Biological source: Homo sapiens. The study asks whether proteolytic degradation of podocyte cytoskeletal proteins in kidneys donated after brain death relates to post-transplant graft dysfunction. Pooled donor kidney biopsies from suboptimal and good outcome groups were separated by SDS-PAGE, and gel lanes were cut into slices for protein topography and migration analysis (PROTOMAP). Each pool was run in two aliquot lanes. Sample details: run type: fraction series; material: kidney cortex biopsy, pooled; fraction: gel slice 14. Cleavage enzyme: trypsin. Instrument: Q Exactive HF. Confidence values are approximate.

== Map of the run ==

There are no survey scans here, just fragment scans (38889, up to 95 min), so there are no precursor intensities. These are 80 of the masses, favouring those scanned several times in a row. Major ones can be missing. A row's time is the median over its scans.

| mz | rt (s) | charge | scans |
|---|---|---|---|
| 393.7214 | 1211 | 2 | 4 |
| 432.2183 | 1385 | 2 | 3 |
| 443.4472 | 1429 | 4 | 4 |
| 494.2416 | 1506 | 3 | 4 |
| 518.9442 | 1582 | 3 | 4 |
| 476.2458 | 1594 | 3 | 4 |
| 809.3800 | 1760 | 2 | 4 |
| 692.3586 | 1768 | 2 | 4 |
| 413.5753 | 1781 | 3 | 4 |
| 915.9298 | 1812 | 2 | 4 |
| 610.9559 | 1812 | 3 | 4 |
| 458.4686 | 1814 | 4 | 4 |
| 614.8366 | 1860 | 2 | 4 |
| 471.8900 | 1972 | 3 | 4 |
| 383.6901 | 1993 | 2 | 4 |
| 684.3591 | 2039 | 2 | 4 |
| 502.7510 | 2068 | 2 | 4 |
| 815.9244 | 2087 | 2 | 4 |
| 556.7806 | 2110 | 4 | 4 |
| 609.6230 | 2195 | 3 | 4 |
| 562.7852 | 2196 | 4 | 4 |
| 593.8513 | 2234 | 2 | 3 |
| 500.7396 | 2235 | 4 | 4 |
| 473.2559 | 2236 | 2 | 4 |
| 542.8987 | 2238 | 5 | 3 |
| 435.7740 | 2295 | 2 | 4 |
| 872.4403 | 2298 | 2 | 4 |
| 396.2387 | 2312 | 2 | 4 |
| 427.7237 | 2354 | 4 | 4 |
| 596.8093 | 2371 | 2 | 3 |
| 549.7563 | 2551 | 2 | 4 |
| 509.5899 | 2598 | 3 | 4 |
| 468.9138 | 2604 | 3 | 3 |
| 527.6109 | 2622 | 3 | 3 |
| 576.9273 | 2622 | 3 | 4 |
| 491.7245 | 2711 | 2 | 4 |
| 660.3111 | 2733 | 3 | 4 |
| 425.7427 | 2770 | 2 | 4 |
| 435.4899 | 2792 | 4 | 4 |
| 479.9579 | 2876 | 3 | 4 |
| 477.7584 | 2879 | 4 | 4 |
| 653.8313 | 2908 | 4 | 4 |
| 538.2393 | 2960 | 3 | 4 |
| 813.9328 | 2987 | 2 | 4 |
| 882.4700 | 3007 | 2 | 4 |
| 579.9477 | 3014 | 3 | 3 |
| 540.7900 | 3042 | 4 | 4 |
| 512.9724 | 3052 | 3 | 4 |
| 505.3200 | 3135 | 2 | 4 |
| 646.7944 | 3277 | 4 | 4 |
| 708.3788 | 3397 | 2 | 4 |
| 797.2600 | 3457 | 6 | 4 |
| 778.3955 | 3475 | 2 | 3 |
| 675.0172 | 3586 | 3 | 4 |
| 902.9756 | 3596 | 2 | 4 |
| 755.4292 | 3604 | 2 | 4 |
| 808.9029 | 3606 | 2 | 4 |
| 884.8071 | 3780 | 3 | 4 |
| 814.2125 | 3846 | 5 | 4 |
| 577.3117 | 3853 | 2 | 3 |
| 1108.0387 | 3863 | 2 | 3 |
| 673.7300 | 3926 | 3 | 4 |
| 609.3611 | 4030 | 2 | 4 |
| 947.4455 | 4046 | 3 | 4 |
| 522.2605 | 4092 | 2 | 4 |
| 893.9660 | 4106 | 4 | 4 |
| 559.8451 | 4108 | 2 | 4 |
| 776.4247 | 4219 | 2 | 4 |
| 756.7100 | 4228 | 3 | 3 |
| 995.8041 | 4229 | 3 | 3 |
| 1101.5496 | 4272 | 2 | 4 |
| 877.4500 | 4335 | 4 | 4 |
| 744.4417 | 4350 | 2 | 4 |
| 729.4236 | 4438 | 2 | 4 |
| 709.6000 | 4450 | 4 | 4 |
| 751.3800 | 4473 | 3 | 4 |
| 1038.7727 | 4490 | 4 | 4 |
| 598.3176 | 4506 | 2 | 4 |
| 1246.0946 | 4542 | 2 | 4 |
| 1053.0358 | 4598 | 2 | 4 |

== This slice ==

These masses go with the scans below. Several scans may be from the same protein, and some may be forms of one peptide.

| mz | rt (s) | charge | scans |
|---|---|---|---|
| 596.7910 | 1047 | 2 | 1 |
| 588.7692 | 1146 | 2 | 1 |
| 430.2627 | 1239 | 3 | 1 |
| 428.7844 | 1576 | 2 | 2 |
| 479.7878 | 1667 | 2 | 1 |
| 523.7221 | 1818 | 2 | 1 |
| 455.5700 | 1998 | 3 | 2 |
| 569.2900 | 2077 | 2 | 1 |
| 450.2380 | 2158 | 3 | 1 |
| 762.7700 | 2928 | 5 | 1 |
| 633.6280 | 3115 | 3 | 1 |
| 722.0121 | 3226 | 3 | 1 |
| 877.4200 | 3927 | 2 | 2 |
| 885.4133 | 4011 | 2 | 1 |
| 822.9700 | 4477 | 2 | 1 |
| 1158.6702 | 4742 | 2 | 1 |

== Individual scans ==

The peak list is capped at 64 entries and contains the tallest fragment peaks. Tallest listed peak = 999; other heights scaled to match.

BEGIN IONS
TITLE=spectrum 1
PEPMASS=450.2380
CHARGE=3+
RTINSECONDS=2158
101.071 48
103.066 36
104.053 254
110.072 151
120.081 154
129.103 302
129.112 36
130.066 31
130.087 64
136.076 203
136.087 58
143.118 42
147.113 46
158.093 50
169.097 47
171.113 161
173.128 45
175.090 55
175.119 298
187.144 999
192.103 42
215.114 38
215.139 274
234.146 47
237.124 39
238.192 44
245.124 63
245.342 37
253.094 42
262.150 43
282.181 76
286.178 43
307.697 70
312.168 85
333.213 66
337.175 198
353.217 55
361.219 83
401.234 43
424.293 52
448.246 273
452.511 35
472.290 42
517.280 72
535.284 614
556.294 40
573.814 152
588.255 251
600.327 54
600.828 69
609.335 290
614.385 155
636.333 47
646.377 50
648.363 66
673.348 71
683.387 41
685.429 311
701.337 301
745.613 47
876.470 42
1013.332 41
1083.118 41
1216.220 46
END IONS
Assigned peaks: 175.119 = y1, 262.150 = y2, 361.219 = y3, 448.246 = y4, 535.284 = y5, 648.363 = y6, 876.470 = y8, 573.814 = y10^2, 609.335 = y11^2, 588.255 = b5, 701.337 = b6, 158.093 = y1-NH3, 245.124 = y2-NH3, 517.280 = y5-H2O, 600.327 = y11-H2O^2, 600.828 = y11-NH3^2, 175.090 = a2, 673.348 = a6, 104.053 = immonium M, 129.112 = immonium R
Best candidate: MANRDLLSSVSR
Certainty: 99%

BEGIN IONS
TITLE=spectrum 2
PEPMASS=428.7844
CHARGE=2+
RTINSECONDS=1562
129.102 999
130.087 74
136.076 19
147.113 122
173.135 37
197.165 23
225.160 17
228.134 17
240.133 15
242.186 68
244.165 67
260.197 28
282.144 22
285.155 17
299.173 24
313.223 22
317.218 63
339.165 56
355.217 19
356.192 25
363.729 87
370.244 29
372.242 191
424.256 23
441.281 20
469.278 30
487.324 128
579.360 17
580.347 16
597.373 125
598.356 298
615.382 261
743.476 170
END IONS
Assigned peaks: 147.113 = y1, 260.197 = y2, 317.218 = y3, 487.324 = y5, 244.165 = y5^2, 615.382 = y6, 743.476 = y7, 372.242 = y7^2, 242.186 = b2, 370.244 = b3, 597.373 = b6, 129.102 = y1-H2O, 130.087 = y1-NH3, 598.356 = y6-NH3, 363.729 = y7-NH3^2, 225.160 = b2-NH3, 579.360 = b6-H2O, 580.347 = b6-NH3, 228.134 = int(GLG), 299.173 = int(QGL), 356.192 = int(QGLG)
Best candidate: IKQGLGLK
Certainty: 85%

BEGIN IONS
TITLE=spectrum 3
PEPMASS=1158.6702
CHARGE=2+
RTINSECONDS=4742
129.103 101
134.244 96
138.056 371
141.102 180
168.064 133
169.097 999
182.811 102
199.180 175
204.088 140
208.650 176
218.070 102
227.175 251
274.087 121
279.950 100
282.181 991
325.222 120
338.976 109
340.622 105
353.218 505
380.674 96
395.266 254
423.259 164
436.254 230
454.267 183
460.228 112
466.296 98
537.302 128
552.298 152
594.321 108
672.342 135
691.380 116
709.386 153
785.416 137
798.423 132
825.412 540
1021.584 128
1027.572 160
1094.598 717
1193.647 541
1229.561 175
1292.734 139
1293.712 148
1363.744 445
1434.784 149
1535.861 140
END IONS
Assigned peaks: 423.259 = y3, 552.298 = y4, 825.412 = y6, 1094.598 = y9, 1193.647 = y10, 1292.734 = y11, 1363.744 = y12, 1434.784 = y13, 1535.861 = y14, 227.175 = b2, 395.266 = b4, 129.103 = y1-H2O, 709.386 = y13-NH3^2, 199.180 = a2, 282.181 = int(IPA), 353.218 = int(PAIA), 454.267 = int(PAIAT)
Best candidate: IIPAIATTTAAVVGLVC(+57.02)LELYK
Certainty: 99%

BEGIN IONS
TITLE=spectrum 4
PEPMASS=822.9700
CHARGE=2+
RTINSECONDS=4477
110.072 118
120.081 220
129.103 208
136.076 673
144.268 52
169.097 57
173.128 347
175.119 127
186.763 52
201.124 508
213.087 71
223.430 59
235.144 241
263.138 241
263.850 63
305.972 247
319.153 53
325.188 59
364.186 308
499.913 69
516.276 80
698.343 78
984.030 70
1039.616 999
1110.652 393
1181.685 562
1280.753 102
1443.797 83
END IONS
Assigned peaks: 175.119 = y1, 1039.616 = y9, 1110.652 = y10, 1181.685 = y11, 1280.753 = y12, 201.124 = b2, 364.186 = b3, 516.276 = b5-H2O, 173.128 = a2, 169.097 = int(AP), 235.144 = int(VY-CO), 263.138 = int(VY), 136.076 = immonium Y
Best candidate: TVYVAAPALVEELLR as its M+1 isotope
Certainty: 90%

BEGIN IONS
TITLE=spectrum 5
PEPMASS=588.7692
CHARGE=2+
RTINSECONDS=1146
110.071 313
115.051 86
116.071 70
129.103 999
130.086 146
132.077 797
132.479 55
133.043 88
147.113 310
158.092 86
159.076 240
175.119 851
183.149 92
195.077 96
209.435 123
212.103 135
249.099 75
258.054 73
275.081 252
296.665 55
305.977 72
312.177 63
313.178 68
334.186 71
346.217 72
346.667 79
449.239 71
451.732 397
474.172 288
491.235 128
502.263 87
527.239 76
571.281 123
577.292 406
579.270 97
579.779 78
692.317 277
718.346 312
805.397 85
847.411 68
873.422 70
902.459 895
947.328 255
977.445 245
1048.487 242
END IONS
Assigned peaks: 175.119 = y1, 312.177 = y2, 449.239 = y3, 577.292 = y4, 692.317 = y5, 346.667 = y5^2, 805.397 = y6, 902.459 = y7, 451.732 = y7^2, 275.081 = b2, 158.092 = y1-NH3, 258.054 = b2-NH3, 110.071 = immonium H, 133.043 = immonium C(cam)
Best candidate: NC(+57.02)PIDQHHR
Certainty: 99%
Apparently also in the isolation window: KAMQGAGTQER, 2+, precursor 588.79. Ions: 718.346 = y7, 873.422 = b9, 977.445 = y9, 1048.487 = y10

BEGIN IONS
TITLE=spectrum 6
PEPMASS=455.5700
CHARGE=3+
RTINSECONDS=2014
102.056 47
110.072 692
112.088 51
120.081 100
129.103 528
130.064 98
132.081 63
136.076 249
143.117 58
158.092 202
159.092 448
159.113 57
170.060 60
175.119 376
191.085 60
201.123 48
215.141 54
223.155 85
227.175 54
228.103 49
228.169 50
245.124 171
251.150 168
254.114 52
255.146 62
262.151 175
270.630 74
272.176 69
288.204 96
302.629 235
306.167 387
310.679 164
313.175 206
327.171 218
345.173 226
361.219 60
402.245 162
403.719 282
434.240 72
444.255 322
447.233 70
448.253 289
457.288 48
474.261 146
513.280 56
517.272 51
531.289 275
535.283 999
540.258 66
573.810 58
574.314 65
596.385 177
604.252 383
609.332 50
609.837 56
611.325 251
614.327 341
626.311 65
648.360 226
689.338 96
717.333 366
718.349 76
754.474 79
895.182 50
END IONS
Relative to scan 1, this peptide measures about 16.00 Da heavier. The peaks in common include scan 1's y1, y2, y3, y4, y5, y6, y10^2 and y11^2. Shifted by that mass: scan 1's b5 to 604.252, b6 to 717.333.
Assigned peaks: 175.119 = y1, 262.151 = y2, 361.219 = y3, 448.253 = y4, 535.283 = y5, 648.360 = y6, 573.810 = y10^2, 609.332 = y11^2, 604.252 = b5, 302.629 = b5^2, 717.333 = b6, 158.092 = y1-NH3, 245.124 = y2-NH3, 517.272 = y5-H2O, 191.085 = a2, 689.338 = a6, 434.240 = parent-CH4SO^3, 112.088 = immonium R-NH3, 574.314 = y10^2 iso1, 609.837 = y11^2 iso1
Best candidate: M(+15.99)ANRDLLSSVSR
Certainty: 99%

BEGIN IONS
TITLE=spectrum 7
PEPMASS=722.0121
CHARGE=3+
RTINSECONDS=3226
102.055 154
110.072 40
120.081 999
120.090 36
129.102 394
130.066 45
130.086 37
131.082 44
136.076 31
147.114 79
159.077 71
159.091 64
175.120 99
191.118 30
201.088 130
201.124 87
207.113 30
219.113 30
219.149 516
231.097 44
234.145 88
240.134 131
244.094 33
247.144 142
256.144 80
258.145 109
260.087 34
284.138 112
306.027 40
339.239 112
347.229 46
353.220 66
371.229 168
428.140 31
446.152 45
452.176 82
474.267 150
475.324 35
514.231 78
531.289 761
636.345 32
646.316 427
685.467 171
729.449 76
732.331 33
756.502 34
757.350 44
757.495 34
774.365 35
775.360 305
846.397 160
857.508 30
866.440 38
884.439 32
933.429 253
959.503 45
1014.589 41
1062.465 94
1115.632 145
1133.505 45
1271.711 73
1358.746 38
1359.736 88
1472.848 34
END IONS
Assigned peaks: 175.120 = y1, 474.267 = y4, 531.289 = y5, 646.316 = y6, 775.360 = y7, 846.397 = y8, 933.429 = y9, 1062.465 = y10, 1133.505 = y11, 258.145 = b2, 371.229 = b3, 757.350 = y7-H2O, 240.134 = b2-H2O, 353.220 = b3-H2O, 636.345 = b5-H2O, 866.440 = b7-H2O, 102.055 = a1, 131.082 = int(SA-CO), 159.077 = int(SA), 191.118 = int(FA-CO), 201.088 = int(AE), 219.113 = int(FA), 231.097 = int(TE), 256.144 = int(PW-CO), 284.138 = int(PW), 339.239 = int(KLP), 514.231 = int(PWTE), 732.331 = int(PWTEFA), 120.081 = immonium F, 159.091 = immonium W
Best candidate: EKLPWTEFAESAEDGPTTR
Certainty: 99%

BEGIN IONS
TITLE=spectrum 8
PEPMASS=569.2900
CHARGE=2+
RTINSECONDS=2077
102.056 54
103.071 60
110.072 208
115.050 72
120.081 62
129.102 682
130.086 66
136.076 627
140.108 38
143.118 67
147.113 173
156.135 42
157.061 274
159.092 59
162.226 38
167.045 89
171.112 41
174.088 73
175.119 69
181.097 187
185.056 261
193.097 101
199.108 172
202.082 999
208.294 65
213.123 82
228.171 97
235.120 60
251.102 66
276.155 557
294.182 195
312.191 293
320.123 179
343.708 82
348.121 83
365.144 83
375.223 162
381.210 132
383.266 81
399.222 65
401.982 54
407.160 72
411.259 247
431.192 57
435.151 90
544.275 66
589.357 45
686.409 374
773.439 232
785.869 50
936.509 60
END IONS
Assigned peaks: 276.155 = y2, 375.223 = y3, 589.357 = y5, 686.409 = y6, 343.708 = y6^2, 773.439 = y7, 936.509 = y8, 202.082 = b2, 365.144 = b3, 185.056 = b2-NH3, 348.121 = b3-NH3, 435.151 = b4-NH3, 174.088 = a2, 171.112 = int(PT-CO), 181.097 = int(PT-H2O), 199.108 = int(PT), 228.171 = int(VK), 251.102 = int(YS), 294.182 = int(PTI-H2O), 312.191 = int(PTI), 399.222 = int(SPTI), 411.259 = int(PTIV), 102.056 = immonium E, 136.076 = immonium Y
Best candidate: SNYSPTIVKE
Certainty: 90%

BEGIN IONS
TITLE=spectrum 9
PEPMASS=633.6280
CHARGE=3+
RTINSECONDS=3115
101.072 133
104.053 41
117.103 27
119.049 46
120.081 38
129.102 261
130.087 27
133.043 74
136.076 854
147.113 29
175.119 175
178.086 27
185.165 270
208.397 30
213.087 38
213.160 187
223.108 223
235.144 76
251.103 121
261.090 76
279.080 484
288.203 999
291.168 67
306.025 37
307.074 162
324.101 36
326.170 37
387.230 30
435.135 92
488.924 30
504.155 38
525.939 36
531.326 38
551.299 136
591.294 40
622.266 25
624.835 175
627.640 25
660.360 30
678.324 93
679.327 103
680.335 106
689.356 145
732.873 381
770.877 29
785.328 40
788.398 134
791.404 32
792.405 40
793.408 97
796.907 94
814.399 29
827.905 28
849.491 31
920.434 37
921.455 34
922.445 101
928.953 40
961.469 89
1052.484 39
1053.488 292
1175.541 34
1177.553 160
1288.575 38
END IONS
Assigned peaks: 175.119 = y1, 288.203 = y2, 531.326 = y4, 660.360 = y5, 387.230 = y6^2, 551.299 = y9^2, 624.835 = y10^2, 689.356 = y11^2, 732.873 = y12^2, 796.907 = y13^2, 307.074 = b2, 435.135 = b3, 788.398 = y13-NH3^2, 504.155 = b4-H2O, 279.080 = a2, 101.072 = immonium Q, 120.081 = immonium F, 136.076 = immonium Y
Best candidate: C(+39.99)YQSEFGRDLEKDIR
Certainty: 75%

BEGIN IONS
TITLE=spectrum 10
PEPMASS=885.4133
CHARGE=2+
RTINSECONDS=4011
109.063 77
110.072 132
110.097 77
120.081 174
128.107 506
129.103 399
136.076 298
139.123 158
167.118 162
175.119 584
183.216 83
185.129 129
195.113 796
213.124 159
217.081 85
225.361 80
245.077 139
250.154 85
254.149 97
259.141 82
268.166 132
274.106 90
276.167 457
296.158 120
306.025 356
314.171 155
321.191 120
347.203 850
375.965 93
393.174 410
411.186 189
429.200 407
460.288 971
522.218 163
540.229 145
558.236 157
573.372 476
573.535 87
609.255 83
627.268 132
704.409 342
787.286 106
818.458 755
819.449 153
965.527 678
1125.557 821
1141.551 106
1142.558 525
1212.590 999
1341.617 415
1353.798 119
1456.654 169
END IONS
Assigned peaks: 175.119 = y1, 276.167 = y2, 347.203 = y3, 460.288 = y4, 573.372 = y5, 704.409 = y6, 818.458 = y7, 965.527 = y8, 1125.557 = y9, 1212.590 = y10, 1341.617 = y11, 1456.654 = y12, 213.124 = b2, 314.171 = b3, 429.200 = b4, 558.236 = b5, 259.141 = y2-NH3, 195.113 = b2-H2O, 296.158 = b3-H2O, 411.186 = b4-H2O, 540.229 = b5-H2O, 627.268 = b6-H2O, 787.286 = b7-H2O, 128.107 = a1, 185.129 = a2, 217.081 = int(TD), 245.077 = int(DE), 274.106 = int(GTD), 120.081 = immonium F
Best candidate: (+42.01)-LGTDESC(+57.02)FNMILATR
Certainty: 90%

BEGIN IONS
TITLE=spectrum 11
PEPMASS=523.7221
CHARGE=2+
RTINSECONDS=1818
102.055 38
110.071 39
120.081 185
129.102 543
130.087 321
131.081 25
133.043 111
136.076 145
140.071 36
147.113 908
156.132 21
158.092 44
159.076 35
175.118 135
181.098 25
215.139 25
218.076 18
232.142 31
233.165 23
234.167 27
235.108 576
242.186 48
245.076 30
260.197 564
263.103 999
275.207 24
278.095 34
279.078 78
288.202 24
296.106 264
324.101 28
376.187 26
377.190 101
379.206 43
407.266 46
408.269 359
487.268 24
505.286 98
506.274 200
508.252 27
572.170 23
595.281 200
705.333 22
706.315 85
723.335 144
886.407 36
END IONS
Assigned peaks: 175.118 = y1, 232.142 = y2, 379.206 = y3, 508.252 = y4, 595.281 = y5, 723.335 = y6, 886.407 = y7, 324.101 = b2, 158.092 = y1-NH3, 705.333 = y6-H2O, 706.315 = y6-NH3, 133.043 = a1, 296.106 = a2, 102.055 = immonium E, 120.081 = immonium F, 136.076 = immonium Y
Best candidate: C(+57.02)YQSEFGR
Certainty: 99%

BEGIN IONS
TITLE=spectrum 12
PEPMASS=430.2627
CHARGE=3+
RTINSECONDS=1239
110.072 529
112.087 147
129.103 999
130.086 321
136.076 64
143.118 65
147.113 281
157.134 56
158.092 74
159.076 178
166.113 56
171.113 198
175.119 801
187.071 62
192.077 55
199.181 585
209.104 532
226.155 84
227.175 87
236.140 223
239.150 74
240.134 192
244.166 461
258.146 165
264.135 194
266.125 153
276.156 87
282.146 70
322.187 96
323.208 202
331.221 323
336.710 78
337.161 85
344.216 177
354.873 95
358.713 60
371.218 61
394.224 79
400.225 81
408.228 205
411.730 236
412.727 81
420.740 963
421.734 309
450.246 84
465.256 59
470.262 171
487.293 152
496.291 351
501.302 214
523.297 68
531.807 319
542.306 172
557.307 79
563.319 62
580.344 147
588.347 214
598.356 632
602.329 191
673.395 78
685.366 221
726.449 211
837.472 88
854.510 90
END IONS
Assigned peaks: 147.113 = y1, 276.156 = y2, 501.302 = y4, 598.356 = y5, 726.449 = y6, 854.510 = y7, 496.291 = y8^2, 531.807 = y9^2, 354.873 = y9^3, 588.347 = y10^2, 227.175 = b2, 129.103 = y1-H2O, 130.086 = y1-NH3, 258.146 = y2-H2O, 580.344 = y5-H2O, 837.472 = y7-NH3, 523.297 = y9-NH3^2, 199.181 = a2, 322.187 = int(LAH), 323.208 = int(KPP), 337.161 = int(AHQ), 450.246 = int(LAHQ), 465.256 = int(AHQK), 110.072 = immonium H
Best candidate: LLAHQKPPKEK
Certainty: 99%

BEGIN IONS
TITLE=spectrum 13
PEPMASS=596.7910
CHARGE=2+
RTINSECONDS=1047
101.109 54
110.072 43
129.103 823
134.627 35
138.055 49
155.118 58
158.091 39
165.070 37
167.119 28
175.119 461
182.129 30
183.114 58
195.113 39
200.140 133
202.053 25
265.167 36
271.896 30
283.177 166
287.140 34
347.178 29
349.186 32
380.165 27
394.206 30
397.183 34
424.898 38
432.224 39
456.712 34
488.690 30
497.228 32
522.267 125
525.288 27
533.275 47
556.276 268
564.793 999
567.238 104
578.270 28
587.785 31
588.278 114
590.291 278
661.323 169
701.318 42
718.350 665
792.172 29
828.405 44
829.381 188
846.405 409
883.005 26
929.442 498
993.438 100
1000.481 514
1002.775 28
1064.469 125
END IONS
Assigned peaks: 175.119 = y1, 432.224 = y3, 533.275 = y4, 590.291 = y5, 661.323 = y6, 718.350 = y7, 846.405 = y8, 993.438 = y9, 497.228 = y9^2, 1064.469 = y10, 200.140 = b2, 347.178 = b3, 158.091 = y1-NH3, 287.140 = y2-NH3, 701.318 = y7-NH3, 828.405 = y8-H2O, 829.381 = y8-NH3, 929.442 = y9-CH4SO, 1000.481 = y10-CH4SO, 182.129 = b2-H2O, 183.114 = b2-NH3, 283.177 = b3-CH4SO, 101.109 = a1, 564.793 = parent-CH4SO^2, 587.785 = parent-H2O^2, 588.278 = parent-NH3^2
Best candidate: KAM(+15.99)QGAGTQER
Certainty: 99%

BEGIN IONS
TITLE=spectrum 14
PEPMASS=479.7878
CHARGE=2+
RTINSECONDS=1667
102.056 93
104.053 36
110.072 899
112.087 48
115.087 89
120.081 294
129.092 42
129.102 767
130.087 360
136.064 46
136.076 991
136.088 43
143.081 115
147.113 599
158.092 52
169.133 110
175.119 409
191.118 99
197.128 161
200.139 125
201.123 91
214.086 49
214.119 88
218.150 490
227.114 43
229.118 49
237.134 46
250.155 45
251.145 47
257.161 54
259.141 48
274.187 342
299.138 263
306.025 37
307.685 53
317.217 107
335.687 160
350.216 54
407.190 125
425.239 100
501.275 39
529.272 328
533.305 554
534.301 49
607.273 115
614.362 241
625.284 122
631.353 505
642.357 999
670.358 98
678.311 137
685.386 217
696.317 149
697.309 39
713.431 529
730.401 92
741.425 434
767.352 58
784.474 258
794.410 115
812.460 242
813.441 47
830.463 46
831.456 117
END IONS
Assigned peaks: 147.113 = y1, 218.150 = y2, 317.217 = y3, 529.272 = b5, 642.357 = b6, 741.425 = b7, 812.460 = b8, 129.102 = y1-H2O, 130.087 = y1-NH3, 200.139 = y2-H2O, 201.123 = y2-NH3, 227.114 = b2-NH3, 501.275 = a5, 614.362 = a6, 713.431 = a7, 112.087 = immonium R-NH3
Best candidate: SRDGLLVAK
Certainty: 99%

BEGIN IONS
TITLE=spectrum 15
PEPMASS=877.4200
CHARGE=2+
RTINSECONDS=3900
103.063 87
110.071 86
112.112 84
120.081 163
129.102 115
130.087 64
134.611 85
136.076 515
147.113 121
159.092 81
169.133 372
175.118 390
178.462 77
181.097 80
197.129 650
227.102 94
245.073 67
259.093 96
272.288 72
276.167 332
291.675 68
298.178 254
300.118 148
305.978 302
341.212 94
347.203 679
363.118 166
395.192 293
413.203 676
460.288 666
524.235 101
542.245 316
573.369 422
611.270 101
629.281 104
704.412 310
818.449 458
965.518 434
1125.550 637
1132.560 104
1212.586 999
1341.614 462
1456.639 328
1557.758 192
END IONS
Against scan 10, the neutral mass is about 15.99 Da lighter. Recurring here: scan 10's y5, y6, y7, y8, y9, y10, y11 and y12. Shifted by that mass: scan 10's b3 to 298.178, b4 to 413.203, b5 to 542.245.
Assigned peaks: 175.118 = y1, 276.167 = y2, 347.203 = y3, 460.288 = y4, 573.369 = y5, 704.412 = y6, 818.449 = y7, 965.518 = y8, 1125.550 = y9, 1212.586 = y10, 1341.614 = y11, 1456.639 = y12, 197.129 = b2, 298.178 = b3, 413.203 = b4, 542.245 = b5, 629.281 = b6, 395.192 = b4-H2O, 524.235 = b5-H2O, 611.270 = b6-H2O, 112.112 = a1, 169.133 = a2, 120.081 = immonium F
Best candidate: (+26.02)-LGTDESC(+57.02)FNMILATR
Certainty: 85%

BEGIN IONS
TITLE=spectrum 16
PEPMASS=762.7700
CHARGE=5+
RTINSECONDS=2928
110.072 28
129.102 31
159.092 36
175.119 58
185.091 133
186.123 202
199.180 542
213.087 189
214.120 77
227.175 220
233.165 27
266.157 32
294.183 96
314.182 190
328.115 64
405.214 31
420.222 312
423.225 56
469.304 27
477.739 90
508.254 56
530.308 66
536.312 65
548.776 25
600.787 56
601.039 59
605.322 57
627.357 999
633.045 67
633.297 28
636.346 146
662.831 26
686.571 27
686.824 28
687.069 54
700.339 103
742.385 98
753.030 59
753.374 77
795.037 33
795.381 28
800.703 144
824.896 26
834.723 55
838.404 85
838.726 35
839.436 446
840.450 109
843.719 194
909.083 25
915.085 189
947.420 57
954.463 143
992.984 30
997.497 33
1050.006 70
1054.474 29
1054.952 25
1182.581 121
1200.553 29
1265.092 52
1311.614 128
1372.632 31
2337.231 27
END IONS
Assigned peaks: 175.119 = y1, 530.308 = y4, 627.357 = y5, 314.182 = y5^2, 742.385 = y6, 1182.581 = y20-NH3^2, 185.091 = b2-H2O, 328.115 = int(DN(+0.98)P), 110.072 = immonium H
Best candidate: TTENIPGGAEEISEVLDSLENLMRHSEDN(+0.98)PNQIR as its M+1 isotope
Certainty: 55%

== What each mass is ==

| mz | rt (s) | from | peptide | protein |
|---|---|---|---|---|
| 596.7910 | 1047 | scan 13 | KAM(+15.99)QGAGTQER | ANXA7 |
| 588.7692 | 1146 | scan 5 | NC(+57.02)PIDQHHR | NR2F2 (or a close relative) |
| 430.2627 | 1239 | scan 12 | LLAHQKPPKEK | PFKL |
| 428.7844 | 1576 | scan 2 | IKQGLGLK | ASS1 |
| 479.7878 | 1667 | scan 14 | SRDGLLVAK | UPB1 |
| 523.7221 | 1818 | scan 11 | C(+57.02)YQSEFGR | ANXA7 |
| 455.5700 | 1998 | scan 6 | M(+15.99)ANRDLLSSVSR | ANXA7 |
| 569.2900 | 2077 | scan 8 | SNYSPTIVKE | UPB1 |
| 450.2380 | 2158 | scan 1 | MANRDLLSSVSR | ANXA7 |
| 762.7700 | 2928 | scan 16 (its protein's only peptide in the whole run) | TTENIPGGAEEISEVLDSLENLMRHSEDN(+0.98)PNQIR as its M+1 isotope (uncertain) | DMD, if the peptide is right (rests on one peptide) |
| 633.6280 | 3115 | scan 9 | C(+39.99)YQSEFGRDLEKDIR (uncertain) | ANXA7, if the peptide is right |
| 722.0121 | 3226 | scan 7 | EKLPWTEFAESAEDGPTTR | UPB1 |
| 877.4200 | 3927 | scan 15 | (+26.02)-LGTDESC(+57.02)FNMILATR | ANXA7 |
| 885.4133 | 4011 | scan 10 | (+42.01)-LGTDESC(+57.02)FNMILATR | ANXA7 |
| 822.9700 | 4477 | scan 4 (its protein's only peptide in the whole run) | TVYVAAPALVEELLR as its M+1 isotope | CYP27B1 (rests on one peptide) |
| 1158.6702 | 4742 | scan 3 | IIPAIATTTAAVVGLVC(+57.02)LELYK | UBA1 |

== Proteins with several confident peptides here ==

- Scans 1, 6, 10, 11, 13 and 15: 4 peptides of Annexin A7 (ANXA7, P20073). These scans cover residues 268-278, 298-305, 357-371 and 386-397 of its 488 residues. Scan 9 may belong here too.
- Scans 7, 8 and 14: 3 peptides of Beta-ureidopropionase (UPB1, Q9UBR1). These scans cover residues 131-149, 333-341 and 375-384 of its 384 residues.